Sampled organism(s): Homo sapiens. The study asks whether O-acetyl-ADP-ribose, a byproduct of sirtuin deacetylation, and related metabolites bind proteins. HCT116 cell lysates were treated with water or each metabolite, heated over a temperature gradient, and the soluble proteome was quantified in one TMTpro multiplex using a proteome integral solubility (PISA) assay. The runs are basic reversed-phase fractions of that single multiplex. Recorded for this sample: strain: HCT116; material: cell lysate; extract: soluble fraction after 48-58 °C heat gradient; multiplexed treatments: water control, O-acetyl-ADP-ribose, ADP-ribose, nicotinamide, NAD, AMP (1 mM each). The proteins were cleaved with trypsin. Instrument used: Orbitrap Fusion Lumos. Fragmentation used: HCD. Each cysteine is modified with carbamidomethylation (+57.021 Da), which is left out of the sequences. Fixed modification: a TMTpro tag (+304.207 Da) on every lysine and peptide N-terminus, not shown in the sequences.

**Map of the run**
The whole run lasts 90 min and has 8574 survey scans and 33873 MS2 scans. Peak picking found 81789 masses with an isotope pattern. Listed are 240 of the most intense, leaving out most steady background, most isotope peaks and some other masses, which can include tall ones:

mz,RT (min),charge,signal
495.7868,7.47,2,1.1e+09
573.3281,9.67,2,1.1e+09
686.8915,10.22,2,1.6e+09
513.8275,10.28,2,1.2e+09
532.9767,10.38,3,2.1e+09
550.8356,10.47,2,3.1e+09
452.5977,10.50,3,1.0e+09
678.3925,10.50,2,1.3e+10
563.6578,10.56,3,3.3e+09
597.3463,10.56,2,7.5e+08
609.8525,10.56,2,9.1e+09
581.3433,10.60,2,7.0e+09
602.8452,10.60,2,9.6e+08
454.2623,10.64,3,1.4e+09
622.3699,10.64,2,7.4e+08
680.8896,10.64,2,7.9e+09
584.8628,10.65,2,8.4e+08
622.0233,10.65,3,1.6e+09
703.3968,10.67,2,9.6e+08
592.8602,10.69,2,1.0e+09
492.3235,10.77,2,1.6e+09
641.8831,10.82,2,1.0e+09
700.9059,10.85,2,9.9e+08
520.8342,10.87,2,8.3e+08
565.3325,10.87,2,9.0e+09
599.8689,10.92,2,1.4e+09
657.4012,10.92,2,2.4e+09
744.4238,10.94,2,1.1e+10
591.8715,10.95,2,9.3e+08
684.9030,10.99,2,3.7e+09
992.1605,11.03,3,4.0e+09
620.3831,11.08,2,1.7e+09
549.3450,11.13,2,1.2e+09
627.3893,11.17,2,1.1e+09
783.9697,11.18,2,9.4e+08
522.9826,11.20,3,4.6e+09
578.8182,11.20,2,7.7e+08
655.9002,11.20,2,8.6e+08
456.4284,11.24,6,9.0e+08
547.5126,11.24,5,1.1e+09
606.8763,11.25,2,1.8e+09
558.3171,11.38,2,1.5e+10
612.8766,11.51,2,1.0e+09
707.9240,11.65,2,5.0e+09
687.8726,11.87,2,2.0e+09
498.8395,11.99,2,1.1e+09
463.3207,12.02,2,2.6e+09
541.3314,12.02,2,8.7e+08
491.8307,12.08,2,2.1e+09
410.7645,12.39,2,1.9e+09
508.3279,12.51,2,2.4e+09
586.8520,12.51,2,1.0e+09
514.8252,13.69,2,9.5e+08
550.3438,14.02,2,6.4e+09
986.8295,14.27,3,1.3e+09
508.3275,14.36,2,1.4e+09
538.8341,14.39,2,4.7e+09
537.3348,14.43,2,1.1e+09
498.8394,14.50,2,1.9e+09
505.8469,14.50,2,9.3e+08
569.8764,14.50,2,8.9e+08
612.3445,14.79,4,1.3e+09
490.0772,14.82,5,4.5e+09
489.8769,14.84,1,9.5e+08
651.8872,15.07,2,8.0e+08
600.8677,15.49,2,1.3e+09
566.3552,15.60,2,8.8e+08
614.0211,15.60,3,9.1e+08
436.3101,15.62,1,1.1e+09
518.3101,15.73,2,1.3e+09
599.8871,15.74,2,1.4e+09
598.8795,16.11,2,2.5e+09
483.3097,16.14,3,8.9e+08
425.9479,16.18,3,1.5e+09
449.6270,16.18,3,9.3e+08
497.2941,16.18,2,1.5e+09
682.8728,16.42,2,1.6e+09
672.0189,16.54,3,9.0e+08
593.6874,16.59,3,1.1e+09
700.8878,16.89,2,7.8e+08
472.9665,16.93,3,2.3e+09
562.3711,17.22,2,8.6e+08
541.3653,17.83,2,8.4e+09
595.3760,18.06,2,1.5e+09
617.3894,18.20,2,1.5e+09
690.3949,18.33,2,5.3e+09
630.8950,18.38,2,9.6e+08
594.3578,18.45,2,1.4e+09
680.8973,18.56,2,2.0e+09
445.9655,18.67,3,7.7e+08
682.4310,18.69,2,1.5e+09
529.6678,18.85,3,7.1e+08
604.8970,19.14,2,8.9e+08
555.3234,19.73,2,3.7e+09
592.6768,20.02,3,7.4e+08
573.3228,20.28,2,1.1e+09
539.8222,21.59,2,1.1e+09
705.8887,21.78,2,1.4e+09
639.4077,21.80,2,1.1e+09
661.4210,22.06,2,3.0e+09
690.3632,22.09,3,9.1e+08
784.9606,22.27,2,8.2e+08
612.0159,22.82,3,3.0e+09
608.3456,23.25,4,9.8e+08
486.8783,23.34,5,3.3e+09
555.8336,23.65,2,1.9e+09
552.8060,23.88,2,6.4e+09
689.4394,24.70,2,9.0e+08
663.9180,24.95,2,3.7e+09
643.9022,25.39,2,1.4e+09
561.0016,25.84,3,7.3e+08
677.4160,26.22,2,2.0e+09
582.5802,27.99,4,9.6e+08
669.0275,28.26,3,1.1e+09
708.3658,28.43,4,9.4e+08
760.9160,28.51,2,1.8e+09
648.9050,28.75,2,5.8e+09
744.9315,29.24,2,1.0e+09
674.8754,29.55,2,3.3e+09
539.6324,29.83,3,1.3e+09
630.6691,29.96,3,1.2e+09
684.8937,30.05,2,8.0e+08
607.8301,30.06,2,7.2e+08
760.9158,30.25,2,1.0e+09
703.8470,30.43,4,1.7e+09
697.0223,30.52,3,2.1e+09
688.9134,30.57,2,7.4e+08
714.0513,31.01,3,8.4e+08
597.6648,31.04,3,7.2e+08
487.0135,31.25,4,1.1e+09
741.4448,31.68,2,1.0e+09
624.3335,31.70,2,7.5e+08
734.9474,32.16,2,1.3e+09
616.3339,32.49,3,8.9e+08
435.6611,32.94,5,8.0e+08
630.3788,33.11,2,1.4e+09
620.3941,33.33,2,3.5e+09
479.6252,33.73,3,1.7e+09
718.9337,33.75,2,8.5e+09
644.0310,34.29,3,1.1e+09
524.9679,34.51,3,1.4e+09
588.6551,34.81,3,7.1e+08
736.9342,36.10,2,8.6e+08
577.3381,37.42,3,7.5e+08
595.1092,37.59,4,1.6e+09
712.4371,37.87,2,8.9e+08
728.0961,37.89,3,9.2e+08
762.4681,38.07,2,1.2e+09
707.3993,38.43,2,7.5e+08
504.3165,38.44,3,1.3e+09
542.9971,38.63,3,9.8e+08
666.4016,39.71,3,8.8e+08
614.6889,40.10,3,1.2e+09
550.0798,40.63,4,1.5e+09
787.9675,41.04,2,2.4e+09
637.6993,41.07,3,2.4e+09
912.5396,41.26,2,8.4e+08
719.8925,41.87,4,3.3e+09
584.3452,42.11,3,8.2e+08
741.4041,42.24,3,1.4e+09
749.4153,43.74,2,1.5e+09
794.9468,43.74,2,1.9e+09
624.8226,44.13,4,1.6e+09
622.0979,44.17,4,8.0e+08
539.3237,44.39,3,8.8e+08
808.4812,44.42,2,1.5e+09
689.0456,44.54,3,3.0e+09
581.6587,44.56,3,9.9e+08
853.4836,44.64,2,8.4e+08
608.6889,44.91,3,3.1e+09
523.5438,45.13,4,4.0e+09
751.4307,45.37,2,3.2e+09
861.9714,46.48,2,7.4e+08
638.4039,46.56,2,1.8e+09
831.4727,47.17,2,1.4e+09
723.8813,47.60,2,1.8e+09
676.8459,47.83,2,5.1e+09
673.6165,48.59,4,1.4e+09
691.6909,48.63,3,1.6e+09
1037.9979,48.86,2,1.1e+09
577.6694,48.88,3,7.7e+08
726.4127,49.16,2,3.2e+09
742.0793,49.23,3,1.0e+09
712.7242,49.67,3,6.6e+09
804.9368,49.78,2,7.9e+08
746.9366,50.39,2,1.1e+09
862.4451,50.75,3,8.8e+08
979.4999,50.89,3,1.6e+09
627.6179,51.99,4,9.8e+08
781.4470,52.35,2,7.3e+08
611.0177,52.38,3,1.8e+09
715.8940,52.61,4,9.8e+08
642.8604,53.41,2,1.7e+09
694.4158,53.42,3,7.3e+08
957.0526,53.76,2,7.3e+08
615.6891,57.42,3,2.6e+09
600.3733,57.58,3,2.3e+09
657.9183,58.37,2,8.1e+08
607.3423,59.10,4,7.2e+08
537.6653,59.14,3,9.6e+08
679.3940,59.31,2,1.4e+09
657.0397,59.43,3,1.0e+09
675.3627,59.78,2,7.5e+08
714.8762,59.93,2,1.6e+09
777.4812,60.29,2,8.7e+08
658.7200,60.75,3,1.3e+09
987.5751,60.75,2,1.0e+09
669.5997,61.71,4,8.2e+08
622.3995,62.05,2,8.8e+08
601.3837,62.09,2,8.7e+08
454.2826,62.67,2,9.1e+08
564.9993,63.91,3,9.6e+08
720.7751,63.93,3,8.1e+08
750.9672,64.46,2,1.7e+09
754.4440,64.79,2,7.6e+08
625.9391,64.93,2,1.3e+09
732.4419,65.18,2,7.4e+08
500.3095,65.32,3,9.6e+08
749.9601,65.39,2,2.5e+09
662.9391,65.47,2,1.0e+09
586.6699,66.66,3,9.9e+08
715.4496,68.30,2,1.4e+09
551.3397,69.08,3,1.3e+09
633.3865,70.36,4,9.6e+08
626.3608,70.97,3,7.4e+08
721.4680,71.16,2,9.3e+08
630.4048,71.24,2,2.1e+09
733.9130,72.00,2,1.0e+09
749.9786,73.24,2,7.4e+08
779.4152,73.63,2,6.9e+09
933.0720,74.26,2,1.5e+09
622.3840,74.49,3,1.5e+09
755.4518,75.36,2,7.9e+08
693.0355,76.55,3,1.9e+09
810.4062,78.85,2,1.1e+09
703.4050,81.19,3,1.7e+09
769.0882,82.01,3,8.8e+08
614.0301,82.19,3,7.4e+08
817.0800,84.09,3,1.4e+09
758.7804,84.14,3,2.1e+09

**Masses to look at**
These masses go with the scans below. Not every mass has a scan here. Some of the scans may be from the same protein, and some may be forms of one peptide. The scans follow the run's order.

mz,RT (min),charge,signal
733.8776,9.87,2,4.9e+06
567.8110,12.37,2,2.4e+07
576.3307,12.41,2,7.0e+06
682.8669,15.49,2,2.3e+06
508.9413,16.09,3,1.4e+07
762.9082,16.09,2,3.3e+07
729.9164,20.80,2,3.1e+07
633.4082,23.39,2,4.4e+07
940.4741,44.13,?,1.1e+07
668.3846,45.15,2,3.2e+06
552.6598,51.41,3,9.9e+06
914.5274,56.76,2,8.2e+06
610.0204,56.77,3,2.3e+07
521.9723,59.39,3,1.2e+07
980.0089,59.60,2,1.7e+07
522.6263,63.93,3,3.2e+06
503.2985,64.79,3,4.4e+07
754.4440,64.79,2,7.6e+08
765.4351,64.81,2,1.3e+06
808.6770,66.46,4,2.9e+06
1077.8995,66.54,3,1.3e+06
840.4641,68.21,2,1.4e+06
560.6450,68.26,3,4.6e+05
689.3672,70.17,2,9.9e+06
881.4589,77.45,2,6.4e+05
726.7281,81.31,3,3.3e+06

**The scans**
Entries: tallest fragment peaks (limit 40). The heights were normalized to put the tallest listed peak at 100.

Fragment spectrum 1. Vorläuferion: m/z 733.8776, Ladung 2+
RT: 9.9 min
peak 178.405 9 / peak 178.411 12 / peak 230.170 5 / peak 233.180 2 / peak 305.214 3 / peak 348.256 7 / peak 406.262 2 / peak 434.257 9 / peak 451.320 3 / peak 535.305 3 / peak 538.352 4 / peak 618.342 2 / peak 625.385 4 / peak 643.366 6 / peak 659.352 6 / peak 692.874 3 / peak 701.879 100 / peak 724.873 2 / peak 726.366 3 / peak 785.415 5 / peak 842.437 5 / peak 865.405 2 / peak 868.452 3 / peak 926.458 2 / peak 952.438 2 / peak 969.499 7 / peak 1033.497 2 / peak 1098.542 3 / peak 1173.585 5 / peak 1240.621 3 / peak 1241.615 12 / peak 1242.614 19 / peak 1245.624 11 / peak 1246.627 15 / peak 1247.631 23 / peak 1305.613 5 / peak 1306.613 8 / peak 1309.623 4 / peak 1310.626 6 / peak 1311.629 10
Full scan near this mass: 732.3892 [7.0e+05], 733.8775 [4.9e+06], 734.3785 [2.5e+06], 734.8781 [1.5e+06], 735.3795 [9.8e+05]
Peptide call: ETM(ox)CSSK - 90%
Source protein: Unconventional myosin-Ic (MYO1C, O00159)
Annotated peaks:
305.214	tag ion
406.262	a1
434.257	b1
451.320	y1
535.305	b2
538.352	y2
618.342	b3-CH4SO
625.385	y3
701.879	parent-CH4SO++
724.873	parent-H2O++
785.415	y4
865.405	b5-CH4SO
868.452	y5-CH4SO
952.438	b6-CH4SO
969.499	y6-CH4SO
1033.497	y6

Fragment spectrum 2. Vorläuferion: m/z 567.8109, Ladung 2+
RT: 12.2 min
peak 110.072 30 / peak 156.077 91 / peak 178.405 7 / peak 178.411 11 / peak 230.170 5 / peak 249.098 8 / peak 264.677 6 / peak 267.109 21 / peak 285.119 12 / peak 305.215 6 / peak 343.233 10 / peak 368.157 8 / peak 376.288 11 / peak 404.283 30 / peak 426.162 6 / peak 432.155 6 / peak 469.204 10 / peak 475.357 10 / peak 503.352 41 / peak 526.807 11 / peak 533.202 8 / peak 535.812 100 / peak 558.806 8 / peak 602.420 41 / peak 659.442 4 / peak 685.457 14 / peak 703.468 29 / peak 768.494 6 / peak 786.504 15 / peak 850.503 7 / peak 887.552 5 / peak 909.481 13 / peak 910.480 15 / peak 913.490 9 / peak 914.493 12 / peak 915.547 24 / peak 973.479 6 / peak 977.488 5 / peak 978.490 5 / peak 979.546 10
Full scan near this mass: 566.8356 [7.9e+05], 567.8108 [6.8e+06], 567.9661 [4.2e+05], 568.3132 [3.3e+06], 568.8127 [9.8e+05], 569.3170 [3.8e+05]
Peptide call: VVVTM(ox)EH - 99%
Source protein: Succinyl-CoA:3-ketoacid coenzyme A transferase 1, mitochondrial (OXCT1, P55809)
Annotated peaks:
110.072	Imm-H
156.077	y1
267.109	y2-H2O
285.119	y2
305.215	tag ion
368.157	y3-CH4SO
376.288	a1
404.283	b1
432.155	y3
469.204	y4-CH4SO
475.357	a2
503.352	b2
533.202	y4
535.812	parent-CH4SO++
558.806	parent-H2O++
602.420	b3
685.457	b4-H2O
703.468	b4
786.504	b5-CH4SO
850.503	b5
915.547	b6-CH4SO
979.546	b6

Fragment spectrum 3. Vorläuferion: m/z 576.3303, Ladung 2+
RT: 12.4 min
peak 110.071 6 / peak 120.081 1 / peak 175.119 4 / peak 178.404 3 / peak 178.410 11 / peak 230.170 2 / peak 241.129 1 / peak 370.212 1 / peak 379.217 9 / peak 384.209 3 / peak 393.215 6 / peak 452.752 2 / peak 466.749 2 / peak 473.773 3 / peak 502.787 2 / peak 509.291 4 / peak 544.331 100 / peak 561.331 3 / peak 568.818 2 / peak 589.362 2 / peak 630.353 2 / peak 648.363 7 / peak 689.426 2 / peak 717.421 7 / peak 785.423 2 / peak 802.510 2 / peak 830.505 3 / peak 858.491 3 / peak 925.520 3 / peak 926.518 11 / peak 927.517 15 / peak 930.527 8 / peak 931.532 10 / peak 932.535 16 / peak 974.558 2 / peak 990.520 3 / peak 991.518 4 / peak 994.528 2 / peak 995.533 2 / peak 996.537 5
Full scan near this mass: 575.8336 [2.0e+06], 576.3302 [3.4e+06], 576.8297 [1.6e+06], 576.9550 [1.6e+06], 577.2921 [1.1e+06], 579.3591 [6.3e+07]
Peptide call: GLGGQLM(ox)R - 90%
Source protein: Tubulin-specific chaperone D (TBCD, Q9BTW9)
Annotated peaks:
175.119	y1
544.331	parent-CH4SO++
589.362	b4
689.426	a5
717.421	b5
802.510	a6
830.505	b6

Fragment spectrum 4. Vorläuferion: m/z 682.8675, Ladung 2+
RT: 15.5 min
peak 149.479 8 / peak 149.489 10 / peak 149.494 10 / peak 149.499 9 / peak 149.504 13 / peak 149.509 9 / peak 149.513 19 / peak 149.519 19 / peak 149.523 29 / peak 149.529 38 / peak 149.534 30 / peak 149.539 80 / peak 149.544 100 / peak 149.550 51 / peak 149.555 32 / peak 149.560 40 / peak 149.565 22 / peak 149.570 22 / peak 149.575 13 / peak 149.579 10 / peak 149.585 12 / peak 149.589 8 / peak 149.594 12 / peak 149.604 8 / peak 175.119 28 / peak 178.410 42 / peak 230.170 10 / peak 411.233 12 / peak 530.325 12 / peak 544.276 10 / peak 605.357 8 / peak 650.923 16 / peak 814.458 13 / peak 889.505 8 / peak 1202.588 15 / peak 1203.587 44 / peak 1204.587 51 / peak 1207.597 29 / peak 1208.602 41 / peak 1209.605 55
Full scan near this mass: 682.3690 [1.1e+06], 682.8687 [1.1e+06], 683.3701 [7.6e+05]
Peptide call: ATQVNAWDR - 40%; something unlisted - 60%
Source protein: Nuclear pore glycoprotein p62 (NUP62, P37198), if the peptide is right
Annotated peaks:
175.119	y1
605.357	b3
889.505	b6

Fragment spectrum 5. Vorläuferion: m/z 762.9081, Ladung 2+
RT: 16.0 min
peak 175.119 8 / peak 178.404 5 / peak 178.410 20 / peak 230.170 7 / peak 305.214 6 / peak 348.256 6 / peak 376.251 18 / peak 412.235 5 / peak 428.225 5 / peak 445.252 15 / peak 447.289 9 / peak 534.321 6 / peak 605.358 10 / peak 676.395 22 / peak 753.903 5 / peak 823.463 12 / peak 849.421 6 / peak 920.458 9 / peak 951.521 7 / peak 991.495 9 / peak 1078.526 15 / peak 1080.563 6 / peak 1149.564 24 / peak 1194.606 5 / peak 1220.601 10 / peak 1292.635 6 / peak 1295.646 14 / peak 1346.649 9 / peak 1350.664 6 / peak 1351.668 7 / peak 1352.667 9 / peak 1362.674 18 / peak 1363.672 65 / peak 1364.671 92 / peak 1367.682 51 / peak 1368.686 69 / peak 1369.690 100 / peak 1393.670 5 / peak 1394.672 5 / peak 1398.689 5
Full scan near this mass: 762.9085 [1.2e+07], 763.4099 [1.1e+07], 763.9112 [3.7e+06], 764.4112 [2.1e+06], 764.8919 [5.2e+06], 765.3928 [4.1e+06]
Peptide call: AASAAFQENVGR - 99%
Source protein: Tubulin-specific chaperone D (TBCD, Q9BTW9)
Annotated peaks:
175.119	y1
305.214	tag ion
348.256	a1
376.251	b1
428.225	y4-NH3
445.252	y4
447.289	b2
534.321	b3
605.358	b4
676.395	b5
753.903	parent-H2O++
823.463	b6
849.421	y7
920.458	y8
951.521	b7
991.495	y9
1078.526	y10
1080.563	b8
1149.564	y11
1194.606	b9

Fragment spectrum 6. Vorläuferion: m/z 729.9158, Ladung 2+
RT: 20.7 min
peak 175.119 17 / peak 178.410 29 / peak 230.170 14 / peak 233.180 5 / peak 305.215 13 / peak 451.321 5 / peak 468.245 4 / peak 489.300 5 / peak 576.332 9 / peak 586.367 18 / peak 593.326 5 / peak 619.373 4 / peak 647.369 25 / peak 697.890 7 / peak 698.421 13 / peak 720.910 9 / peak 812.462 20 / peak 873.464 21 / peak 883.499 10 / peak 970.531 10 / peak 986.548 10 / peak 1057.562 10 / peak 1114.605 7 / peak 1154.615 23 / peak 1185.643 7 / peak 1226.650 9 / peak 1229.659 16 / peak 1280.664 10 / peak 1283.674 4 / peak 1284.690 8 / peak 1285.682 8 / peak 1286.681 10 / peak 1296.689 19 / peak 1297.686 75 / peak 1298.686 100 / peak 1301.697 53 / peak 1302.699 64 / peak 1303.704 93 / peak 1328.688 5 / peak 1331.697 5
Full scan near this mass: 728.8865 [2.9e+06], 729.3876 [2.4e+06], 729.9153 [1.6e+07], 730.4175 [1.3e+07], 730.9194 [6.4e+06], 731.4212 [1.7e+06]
Peptide call: PSSAPELQAVR - 99%
Source protein: Coatomer subunit epsilon (COPE, O14579)
Annotated peaks:
175.119	y1
305.215	tag ion
468.245	internal PELQ
489.300	b2
576.332	b3
586.367	y5
619.373	a4
647.369	b4
720.910	parent-H2O++
812.462	y7
873.464	b6
883.499	y8
970.531	y9
986.548	b7
1057.562	y10
1114.605	b8
1185.643	b9

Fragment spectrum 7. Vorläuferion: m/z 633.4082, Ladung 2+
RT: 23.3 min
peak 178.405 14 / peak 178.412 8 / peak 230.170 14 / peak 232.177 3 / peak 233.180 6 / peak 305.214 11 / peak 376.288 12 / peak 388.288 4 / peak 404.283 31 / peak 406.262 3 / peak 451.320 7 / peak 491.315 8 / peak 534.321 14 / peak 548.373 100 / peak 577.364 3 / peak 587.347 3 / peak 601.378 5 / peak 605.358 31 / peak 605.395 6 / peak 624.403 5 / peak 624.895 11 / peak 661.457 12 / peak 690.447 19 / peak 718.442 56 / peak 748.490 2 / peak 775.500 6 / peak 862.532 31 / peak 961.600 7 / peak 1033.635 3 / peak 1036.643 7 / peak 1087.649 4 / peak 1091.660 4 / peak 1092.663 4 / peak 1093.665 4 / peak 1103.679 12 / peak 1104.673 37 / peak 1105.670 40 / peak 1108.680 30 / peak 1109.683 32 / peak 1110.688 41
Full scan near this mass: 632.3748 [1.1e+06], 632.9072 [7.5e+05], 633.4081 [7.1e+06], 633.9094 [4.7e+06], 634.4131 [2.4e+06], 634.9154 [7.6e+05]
Peptide call: VGGSLPK - 98%
Source protein: Mitogen-activated protein kinase kinase kinase 4 (MAP3K4, Q9Y6R4)
Annotated peaks:
305.214	tag ion
376.288	a1
404.283	b1
451.320	y1
548.373	y2
577.364	a4
587.347	b4-H2O
605.358	b4
624.403	parent-H2O++
624.895	parent-NH3++
661.457	y3
690.447	a5
718.442	b5
748.490	y4
862.532	y6

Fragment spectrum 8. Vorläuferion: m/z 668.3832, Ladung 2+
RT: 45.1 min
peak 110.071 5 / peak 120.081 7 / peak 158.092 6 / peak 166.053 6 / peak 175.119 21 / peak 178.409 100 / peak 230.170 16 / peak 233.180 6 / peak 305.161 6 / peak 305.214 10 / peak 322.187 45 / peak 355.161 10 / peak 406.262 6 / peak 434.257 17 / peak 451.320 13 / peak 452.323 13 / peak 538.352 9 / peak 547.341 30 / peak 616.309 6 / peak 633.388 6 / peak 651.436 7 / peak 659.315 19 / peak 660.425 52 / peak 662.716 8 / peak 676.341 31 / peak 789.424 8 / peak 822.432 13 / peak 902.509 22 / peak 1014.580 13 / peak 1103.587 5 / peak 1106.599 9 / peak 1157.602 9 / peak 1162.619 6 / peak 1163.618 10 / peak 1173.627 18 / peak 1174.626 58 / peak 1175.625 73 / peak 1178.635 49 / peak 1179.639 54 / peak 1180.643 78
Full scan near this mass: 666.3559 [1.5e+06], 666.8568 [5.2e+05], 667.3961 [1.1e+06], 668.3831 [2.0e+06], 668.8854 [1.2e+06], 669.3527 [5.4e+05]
Peptide call: ELIPGAEFR - 99%
Source protein: Translation initiation factor eIF2 assembly protein (CDC123, O75794)
Annotated peaks:
120.081	Imm-F
158.092	y1-NH3
175.119	y1
305.161	y2-NH3
305.214	tag ion
322.187	y2
355.161	internal PGAE
406.262	a1
434.257	b1
547.341	b2
659.315	y6-NH3
660.425	b3
676.341	y6
789.424	y7
902.509	y8
1014.580	b7

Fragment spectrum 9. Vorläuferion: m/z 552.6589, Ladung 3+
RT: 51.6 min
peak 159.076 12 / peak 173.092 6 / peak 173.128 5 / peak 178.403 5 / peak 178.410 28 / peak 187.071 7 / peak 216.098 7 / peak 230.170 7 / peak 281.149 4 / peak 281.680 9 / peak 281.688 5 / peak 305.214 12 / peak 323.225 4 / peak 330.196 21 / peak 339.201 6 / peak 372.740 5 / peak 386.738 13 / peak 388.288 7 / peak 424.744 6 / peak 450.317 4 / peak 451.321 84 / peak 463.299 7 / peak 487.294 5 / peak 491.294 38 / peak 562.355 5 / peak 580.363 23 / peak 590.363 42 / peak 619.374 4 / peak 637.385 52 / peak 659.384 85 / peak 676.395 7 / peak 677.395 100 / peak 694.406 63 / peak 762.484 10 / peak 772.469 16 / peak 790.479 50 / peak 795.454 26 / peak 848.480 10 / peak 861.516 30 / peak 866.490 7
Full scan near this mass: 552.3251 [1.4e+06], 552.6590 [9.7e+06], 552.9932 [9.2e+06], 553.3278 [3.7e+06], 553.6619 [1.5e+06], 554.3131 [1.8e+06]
Peptide call: WVSLATGGEK - 99%
Source protein: Coatomer subunit epsilon (COPE, O14579)
Annotated peaks:
159.076	internal TG
173.092	internal AT
187.071	internal GE
216.098	internal TGG
281.680	y2-H2O++
305.214	tag ion
424.744	y6-H2O++
451.321	y1
463.299	a1
491.294	b1
562.355	y2-H2O
580.363	y2
590.363	b2
619.374	y3-H2O
637.385	y3
659.384	b3-H2O
676.395	y4-H2O
677.395	b3
694.406	y4
762.484	a4
772.469	b4-H2O
790.479	b4
795.454	y5
848.480	y6-H2O
861.516	b5
866.490	y6

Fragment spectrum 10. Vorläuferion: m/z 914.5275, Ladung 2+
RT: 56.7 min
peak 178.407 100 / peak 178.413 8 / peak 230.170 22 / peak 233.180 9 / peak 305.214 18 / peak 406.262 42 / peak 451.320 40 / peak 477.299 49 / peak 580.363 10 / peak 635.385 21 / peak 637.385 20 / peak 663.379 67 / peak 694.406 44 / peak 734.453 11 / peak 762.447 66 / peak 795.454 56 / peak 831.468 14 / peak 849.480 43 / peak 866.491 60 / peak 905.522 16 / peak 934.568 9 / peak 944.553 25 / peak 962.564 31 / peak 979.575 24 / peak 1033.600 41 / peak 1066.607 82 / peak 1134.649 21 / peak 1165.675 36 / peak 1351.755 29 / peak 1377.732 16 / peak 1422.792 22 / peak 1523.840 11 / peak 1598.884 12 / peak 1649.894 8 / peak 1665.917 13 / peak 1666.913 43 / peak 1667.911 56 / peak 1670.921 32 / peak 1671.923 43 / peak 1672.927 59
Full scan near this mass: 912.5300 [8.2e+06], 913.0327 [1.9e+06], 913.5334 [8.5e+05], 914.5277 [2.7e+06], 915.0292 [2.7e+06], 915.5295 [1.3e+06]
Against scan 9, the neutral mass is about 172.09 Da heavier. Shared peaks include scan 9's y1, y2, y3, y4, y5 and y6. Shifted by that mass: that scan's b1 to 663.379 (b3 here), b2 to 762.447 (b4 here), b3 to 849.480 (b5 here), b4 to 962.564 (b6 here), b5 to 1033.600 (b7 here).
Peptide call: TAWVSLATGGEK - 99%
Source protein: Coatomer subunit epsilon (COPE, O14579)
Annotated peaks:
305.214	tag ion
406.262	b1
451.320	y1
477.299	b2
580.363	y2
635.385	a3
637.385	y3
663.379	b3
694.406	y4
734.453	a4
762.447	b4
795.454	y5
831.468	b5-H2O
849.480	b5
866.491	y6
905.522	parent-H2O++
934.568	a6
944.553	b6-H2O
962.564	b6
979.575	y7
1033.600	b7
1066.607	y8
1134.649	b8
1165.675	y9
1351.755	y10
1377.732	b11
1422.792	y11

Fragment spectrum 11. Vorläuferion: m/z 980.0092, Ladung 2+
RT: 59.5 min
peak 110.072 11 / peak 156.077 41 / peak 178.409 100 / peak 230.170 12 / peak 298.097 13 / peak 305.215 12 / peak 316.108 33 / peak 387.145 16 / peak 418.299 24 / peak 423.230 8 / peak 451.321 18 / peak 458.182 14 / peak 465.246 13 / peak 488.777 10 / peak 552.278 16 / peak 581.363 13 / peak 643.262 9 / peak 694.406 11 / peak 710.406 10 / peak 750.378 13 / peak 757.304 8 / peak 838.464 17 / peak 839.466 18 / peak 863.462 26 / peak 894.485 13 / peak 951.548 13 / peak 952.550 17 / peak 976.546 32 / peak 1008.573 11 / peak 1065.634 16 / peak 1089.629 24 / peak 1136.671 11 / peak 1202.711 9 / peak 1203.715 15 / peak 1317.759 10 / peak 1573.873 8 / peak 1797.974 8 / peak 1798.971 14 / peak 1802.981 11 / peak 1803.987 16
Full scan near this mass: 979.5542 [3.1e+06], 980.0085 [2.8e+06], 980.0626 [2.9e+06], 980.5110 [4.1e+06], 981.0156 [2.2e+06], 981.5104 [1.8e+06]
Peptide call: CSPTLLLLNGQAACH - 99%
Source protein: Coatomer subunit epsilon (COPE, O14579)
Annotated peaks:
110.072	Imm-H
156.077	y1
298.097	y2-H2O
305.215	tag ion
316.108	y2
387.145	y3
458.182	y4
465.246	b1
552.278	b2
643.262	y6
750.378	b4
757.304	y7
863.462	b5
976.546	b6
1089.629	b7
1202.711	b8

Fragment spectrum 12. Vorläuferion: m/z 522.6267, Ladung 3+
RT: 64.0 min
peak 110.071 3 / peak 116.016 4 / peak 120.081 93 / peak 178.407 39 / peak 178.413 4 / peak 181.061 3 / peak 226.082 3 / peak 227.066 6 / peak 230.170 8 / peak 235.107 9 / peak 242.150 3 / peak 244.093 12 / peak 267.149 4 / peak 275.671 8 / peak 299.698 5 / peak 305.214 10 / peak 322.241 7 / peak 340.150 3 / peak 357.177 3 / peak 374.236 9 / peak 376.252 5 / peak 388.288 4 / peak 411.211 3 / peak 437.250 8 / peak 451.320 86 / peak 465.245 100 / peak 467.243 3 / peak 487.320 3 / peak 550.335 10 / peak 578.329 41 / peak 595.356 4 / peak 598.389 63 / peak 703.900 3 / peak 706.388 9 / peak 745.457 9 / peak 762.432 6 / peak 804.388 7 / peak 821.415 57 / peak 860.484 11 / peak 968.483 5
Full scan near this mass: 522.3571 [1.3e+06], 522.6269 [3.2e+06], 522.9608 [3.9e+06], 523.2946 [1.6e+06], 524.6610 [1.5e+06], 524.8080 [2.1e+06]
Peptide call: CIQDFFK - 99%
Source protein: Translation initiation factor eIF2 assembly protein (CDC123, O75794)
Annotated peaks:
120.081	Imm-F
242.150	internal IQ
244.093	internal QD
299.698	y2++
305.214	tag ion
357.177	internal IQD
437.250	a1
451.320	y1
465.245	b1
550.335	a2
578.329	b2
598.389	y2
706.388	b3
745.457	y3
804.388	b4-NH3
821.415	b4
860.484	y4
968.483	b5

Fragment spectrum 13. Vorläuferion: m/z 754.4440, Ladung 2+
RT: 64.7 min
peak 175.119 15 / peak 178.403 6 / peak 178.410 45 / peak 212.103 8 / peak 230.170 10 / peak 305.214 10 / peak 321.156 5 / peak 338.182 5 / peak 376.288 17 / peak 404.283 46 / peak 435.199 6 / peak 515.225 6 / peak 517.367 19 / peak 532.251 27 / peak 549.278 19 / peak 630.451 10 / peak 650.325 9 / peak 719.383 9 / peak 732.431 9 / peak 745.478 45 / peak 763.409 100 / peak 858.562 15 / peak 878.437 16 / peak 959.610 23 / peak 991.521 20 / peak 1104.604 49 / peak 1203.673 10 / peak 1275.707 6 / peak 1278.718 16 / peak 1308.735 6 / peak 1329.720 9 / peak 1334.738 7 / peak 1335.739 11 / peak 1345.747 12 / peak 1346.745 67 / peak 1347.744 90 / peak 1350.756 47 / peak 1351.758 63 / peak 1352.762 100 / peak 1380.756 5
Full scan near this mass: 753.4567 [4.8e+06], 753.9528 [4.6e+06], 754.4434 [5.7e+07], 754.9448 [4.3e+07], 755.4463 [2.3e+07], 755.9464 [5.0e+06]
Peptide call: VILDLTPNYR - 99%
Source protein: Amino acid transporter heavy chain SLC3A2 (SLC3A2, P08195)
Annotated peaks:
175.119	y1
212.103	internal PN
305.214	tag ion
321.156	y2-NH3
338.182	y2
376.288	a1
404.283	b1
435.199	y3-NH3
517.367	b2
532.251	y4-NH3
549.278	y4
630.451	b3
650.325	y5
745.478	b4
763.409	y6
858.562	b5
878.437	y7
959.610	b6
991.521	y8
1104.604	y9

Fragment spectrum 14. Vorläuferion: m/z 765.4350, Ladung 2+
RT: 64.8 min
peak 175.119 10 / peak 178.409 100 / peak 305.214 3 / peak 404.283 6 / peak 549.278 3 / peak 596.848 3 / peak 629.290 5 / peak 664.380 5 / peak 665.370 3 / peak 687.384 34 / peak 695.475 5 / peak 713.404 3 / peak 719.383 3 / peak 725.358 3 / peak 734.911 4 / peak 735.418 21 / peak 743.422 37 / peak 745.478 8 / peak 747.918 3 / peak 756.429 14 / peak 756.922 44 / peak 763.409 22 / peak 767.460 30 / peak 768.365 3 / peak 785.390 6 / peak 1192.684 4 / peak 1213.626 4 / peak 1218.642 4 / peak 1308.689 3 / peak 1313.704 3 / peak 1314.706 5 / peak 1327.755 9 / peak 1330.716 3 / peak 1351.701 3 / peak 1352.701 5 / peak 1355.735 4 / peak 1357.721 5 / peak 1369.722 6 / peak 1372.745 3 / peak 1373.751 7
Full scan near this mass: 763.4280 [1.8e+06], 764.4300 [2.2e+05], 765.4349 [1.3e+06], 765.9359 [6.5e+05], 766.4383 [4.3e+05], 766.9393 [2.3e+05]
Against scan 13, the neutral mass is about 21.98 Da heavier. The peaks in common include that scan's b1, y1, y4 and y6. Moved by the same mass: that scan's b4 to 767.460.
Peptide call: VILDLTPNYR with a sodium ion in place of a proton (+21.982 Da); the site is not settled - 90%
Source protein: Amino acid transporter heavy chain SLC3A2 (SLC3A2, P08195)
Annotated peaks:
175.119	y1
305.214	tag ion
404.283	b1
549.278	y4
756.429	parent-H2O++
756.922	parent-NH3++
763.409	y6
767.460	b4
1192.684	b8

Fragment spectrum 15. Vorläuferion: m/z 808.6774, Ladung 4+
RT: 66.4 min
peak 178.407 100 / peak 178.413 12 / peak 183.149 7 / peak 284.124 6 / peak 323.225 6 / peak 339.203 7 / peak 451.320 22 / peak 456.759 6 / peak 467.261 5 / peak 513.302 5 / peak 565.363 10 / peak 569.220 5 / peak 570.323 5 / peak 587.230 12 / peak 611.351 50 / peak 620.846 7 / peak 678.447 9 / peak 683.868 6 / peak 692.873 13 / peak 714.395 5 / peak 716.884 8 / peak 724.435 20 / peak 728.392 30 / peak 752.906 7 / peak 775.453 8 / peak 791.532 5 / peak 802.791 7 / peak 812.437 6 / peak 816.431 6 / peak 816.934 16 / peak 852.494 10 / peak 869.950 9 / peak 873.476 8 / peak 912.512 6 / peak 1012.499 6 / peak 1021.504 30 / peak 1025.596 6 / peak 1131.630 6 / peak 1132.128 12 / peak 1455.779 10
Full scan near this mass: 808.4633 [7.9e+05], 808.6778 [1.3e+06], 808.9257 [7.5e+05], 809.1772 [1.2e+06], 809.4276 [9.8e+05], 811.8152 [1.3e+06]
Peptide call: DIIEHLNTSGAPADTSDPLQQICK - 99%
Source protein: Nuclear pore glycoprotein p62 (NUP62, P37198)
Annotated peaks:
284.124	internal PAD
339.203	internal PLQ
451.320	y1
456.759	b5++
467.261	internal PLQQ
513.302	b6++
570.323	b7++
587.230	internal PADTSD
611.351	y2
620.846	b8++
683.868	b10-H2O++
692.873	b10++
724.435	y3
728.392	b11++
775.453	b4
812.437	b13++
852.494	y4
869.950	b14++
912.512	b5
1012.499	b17-H2O++
1021.504	b17++
1025.596	b6
1455.779	b11

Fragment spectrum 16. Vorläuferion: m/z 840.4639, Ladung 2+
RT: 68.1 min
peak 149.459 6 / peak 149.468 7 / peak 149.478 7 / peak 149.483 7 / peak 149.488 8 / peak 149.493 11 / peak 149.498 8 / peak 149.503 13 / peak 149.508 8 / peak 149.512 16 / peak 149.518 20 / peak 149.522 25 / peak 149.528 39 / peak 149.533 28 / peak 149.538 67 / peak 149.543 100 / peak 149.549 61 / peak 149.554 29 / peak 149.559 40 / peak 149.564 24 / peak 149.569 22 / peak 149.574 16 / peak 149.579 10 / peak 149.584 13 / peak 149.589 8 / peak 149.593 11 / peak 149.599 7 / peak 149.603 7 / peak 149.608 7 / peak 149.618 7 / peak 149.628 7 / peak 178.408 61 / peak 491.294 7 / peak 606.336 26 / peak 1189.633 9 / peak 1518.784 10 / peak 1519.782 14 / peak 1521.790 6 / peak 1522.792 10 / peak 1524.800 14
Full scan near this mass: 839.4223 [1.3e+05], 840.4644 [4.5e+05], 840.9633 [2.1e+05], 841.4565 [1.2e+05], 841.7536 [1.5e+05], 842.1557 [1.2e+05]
Peptide call: WLQAGVDGFQVR - 55%; something unlisted - 45%
Source protein: Amino acid transporter heavy chain SLC3A2 (SLC3A2, P08195), if the peptide is right
Annotated peaks:
491.294	b1
606.336	y5
1189.633	y11

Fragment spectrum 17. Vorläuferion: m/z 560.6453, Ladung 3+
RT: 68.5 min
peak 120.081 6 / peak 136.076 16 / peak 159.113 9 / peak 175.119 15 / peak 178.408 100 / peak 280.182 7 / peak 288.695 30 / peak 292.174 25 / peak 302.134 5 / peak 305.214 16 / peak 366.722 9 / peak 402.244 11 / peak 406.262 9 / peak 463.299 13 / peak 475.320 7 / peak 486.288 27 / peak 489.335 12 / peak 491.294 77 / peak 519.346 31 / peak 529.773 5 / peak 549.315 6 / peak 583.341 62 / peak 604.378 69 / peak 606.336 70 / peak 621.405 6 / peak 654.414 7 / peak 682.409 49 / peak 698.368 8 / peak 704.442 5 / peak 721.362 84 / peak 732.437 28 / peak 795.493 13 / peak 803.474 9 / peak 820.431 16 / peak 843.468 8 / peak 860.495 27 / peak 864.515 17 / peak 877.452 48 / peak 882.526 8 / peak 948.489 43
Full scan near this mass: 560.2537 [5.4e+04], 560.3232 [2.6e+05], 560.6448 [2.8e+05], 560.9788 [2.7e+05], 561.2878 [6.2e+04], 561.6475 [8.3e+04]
Peptide call: WLQAGVDGFQVR - 99%
Source protein: Amino acid transporter heavy chain SLC3A2 (SLC3A2, P08195)
Annotated peaks:
120.081	Imm-F
175.119	y1
305.214	tag ion
402.244	y3
463.299	a1
491.294	b1
529.773	y10-H2O++
549.315	y4
604.378	b2
606.336	y5
704.442	a3
721.362	y6
732.437	b3
803.474	b4
820.431	y7
843.468	b5-NH3
860.495	b5
877.452	y8
948.489	y9

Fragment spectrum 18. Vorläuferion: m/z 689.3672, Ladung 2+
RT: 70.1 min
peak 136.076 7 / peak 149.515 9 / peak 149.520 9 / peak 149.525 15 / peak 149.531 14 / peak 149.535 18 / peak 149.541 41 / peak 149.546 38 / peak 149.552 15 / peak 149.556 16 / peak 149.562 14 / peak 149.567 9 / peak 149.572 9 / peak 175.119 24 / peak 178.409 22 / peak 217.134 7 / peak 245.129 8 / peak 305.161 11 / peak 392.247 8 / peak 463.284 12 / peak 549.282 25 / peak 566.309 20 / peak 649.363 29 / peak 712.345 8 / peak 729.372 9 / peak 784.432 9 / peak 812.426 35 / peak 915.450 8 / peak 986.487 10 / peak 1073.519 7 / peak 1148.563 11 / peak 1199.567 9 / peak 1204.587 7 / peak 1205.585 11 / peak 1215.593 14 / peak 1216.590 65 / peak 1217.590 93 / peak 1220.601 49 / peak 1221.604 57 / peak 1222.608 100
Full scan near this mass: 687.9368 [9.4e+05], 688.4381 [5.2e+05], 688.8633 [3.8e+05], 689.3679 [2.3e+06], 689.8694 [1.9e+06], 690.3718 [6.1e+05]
Peptide call: SAWYPFFR - 99%
Source protein: Translation initiation factor eIF2 assembly protein (CDC123, O75794)
Annotated peaks:
136.076	Imm-Y
175.119	y1
305.161	y2-NH3
392.247	b1
463.284	b2
549.282	y4-NH3
566.309	y4
649.363	b3
712.345	y5-NH3
729.372	y5
784.432	a4
812.426	b4
915.450	y6
986.487	y7

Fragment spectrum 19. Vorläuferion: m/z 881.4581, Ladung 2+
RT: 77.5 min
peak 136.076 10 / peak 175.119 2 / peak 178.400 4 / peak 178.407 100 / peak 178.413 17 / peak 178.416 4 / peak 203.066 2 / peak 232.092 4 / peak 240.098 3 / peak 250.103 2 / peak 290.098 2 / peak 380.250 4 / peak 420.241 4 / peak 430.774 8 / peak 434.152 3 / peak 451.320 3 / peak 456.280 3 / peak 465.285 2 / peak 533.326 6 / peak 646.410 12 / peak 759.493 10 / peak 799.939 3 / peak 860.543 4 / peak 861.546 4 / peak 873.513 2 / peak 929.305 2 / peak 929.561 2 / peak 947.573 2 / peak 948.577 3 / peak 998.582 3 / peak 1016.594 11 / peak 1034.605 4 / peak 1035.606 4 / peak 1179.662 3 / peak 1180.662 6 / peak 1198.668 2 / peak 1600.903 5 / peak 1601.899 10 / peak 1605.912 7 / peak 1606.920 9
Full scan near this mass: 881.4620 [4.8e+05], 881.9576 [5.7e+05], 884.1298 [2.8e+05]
Peptide call: DLLLTSSYLSDSGS - 99%
Source protein: Amino acid transporter heavy chain SLC3A2 (SLC3A2, P08195)
Annotated peaks:
136.076	Imm-Y
232.092	y3-H2O
250.103	y3
290.098	internal SDS
420.241	b1
434.152	y5-H2O
533.326	b2
646.410	b3
759.493	b4
860.543	b5
929.561	b6-H2O
947.573	b6
1016.594	b7-H2O
1034.605	b7
1035.606	b7 isotope
1179.662	b8-H2O

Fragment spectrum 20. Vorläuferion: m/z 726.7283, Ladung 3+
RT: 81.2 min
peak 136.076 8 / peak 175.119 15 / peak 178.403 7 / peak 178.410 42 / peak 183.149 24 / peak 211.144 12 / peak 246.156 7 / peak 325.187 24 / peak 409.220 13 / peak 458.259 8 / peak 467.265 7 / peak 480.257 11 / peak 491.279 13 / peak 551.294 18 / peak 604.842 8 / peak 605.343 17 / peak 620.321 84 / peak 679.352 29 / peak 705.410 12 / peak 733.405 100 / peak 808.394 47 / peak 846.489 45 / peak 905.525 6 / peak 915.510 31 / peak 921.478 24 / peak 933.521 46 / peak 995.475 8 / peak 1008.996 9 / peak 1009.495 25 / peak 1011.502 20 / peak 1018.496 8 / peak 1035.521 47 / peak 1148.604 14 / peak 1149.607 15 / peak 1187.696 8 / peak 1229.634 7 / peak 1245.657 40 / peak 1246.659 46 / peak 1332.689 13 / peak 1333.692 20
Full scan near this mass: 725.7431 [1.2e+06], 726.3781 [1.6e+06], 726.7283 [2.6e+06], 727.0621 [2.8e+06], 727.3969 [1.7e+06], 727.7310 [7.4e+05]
Peptide call: GEELLSPLNLEQAAYAR - 99%
Source protein: Unconventional myosin-Ic (MYO1C, O00159)
Annotated peaks:
136.076	Imm-Y
175.119	y1
183.149	internal PL-CO
211.144	internal PL
246.156	y2
325.187	internal PLN
409.220	y3
480.257	y4
491.279	b2
551.294	y5
620.321	b3
679.352	y6
705.410	a4
733.405	b4
808.394	y7
846.489	b5
905.525	a6
915.510	b6-H2O
921.478	y8
933.521	b6
1018.496	y9-NH3
1035.521	y9
1148.604	y10
1149.607	y10 isotope
1245.657	y11
1246.659	y11 isotope
1332.689	y12
1333.692	y12 isotope

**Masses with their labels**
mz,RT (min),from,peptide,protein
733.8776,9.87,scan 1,ETM(ox)CSSK,MYO1C
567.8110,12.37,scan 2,VVVTM(ox)EH,OXCT1
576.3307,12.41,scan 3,GLGGQLM(ox)R,TBCD
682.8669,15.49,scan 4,ATQVNAWDR (only a guess),"NUP62, if the peptide is right"
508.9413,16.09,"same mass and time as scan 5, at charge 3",AASAAFQENVGR,TBCD
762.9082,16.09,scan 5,AASAAFQENVGR,TBCD
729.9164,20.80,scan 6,PSSAPELQAVR,COPE
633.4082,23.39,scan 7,VGGSLPK,MAP3K4
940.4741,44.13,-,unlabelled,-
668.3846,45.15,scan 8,ELIPGAEFR,CDC123
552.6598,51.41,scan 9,WVSLATGGEK,COPE
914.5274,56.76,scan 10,TAWVSLATGGEK,COPE
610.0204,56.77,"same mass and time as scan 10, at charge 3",TAWVSLATGGEK,COPE
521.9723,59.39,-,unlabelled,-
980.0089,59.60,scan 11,CSPTLLLLNGQAACH,COPE
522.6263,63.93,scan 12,CIQDFFK,CDC123
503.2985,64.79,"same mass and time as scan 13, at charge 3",VILDLTPNYR,SLC3A2
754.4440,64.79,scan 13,VILDLTPNYR,SLC3A2
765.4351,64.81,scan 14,VILDLTPNYR with a sodium ion in place of a proton (+21.982 Da) (unlocalised),SLC3A2
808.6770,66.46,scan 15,DIIEHLNTSGAPADTSDPLQQICK,NUP62
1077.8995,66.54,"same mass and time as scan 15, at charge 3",DIIEHLNTSGAPADTSDPLQQICK,NUP62
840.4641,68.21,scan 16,WLQAGVDGFQVR (uncertain),"SLC3A2, if the peptide is right"
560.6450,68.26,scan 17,WLQAGVDGFQVR,SLC3A2
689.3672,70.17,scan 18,SAWYPFFR,CDC123
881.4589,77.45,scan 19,DLLLTSSYLSDSGS,SLC3A2
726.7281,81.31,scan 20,GEELLSPLNLEQAAYAR,MYO1C

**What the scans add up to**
- Scans 1 and 20: 2 peptides of Unconventional myosin-Ic (MYO1C, O00159). These scans cover residues 362-378 and 572-578 of its 1063 residues.
- Scans 3 and 5: 2 peptides of Tubulin-specific chaperone D (TBCD, Q9BTW9). These scans cover residues 509-520 and 670-677 of its 1192 residues.
- Scans 6, 9, 10 and 11: 4 peptides of Coatomer subunit epsilon (COPE, O14579). These scans cover residues 75-85, 186-197 and 212-226 of its 308 residues.
- Scans 8, 12 and 18: 3 peptides of Translation initiation factor eIF2 assembly protein (CDC123, O75794). These scans cover residues 12-19, 171-179 and 212-218 of its 336 residues.
- Scans 13, 14, 17 and 19: 3 peptides of Amino acid transporter heavy chain SLC3A2 (SLC3A2, P08195). These scans cover residues 304-313, 337-348 and 397-410 of its 630 residues. Scan 16 may belong here too.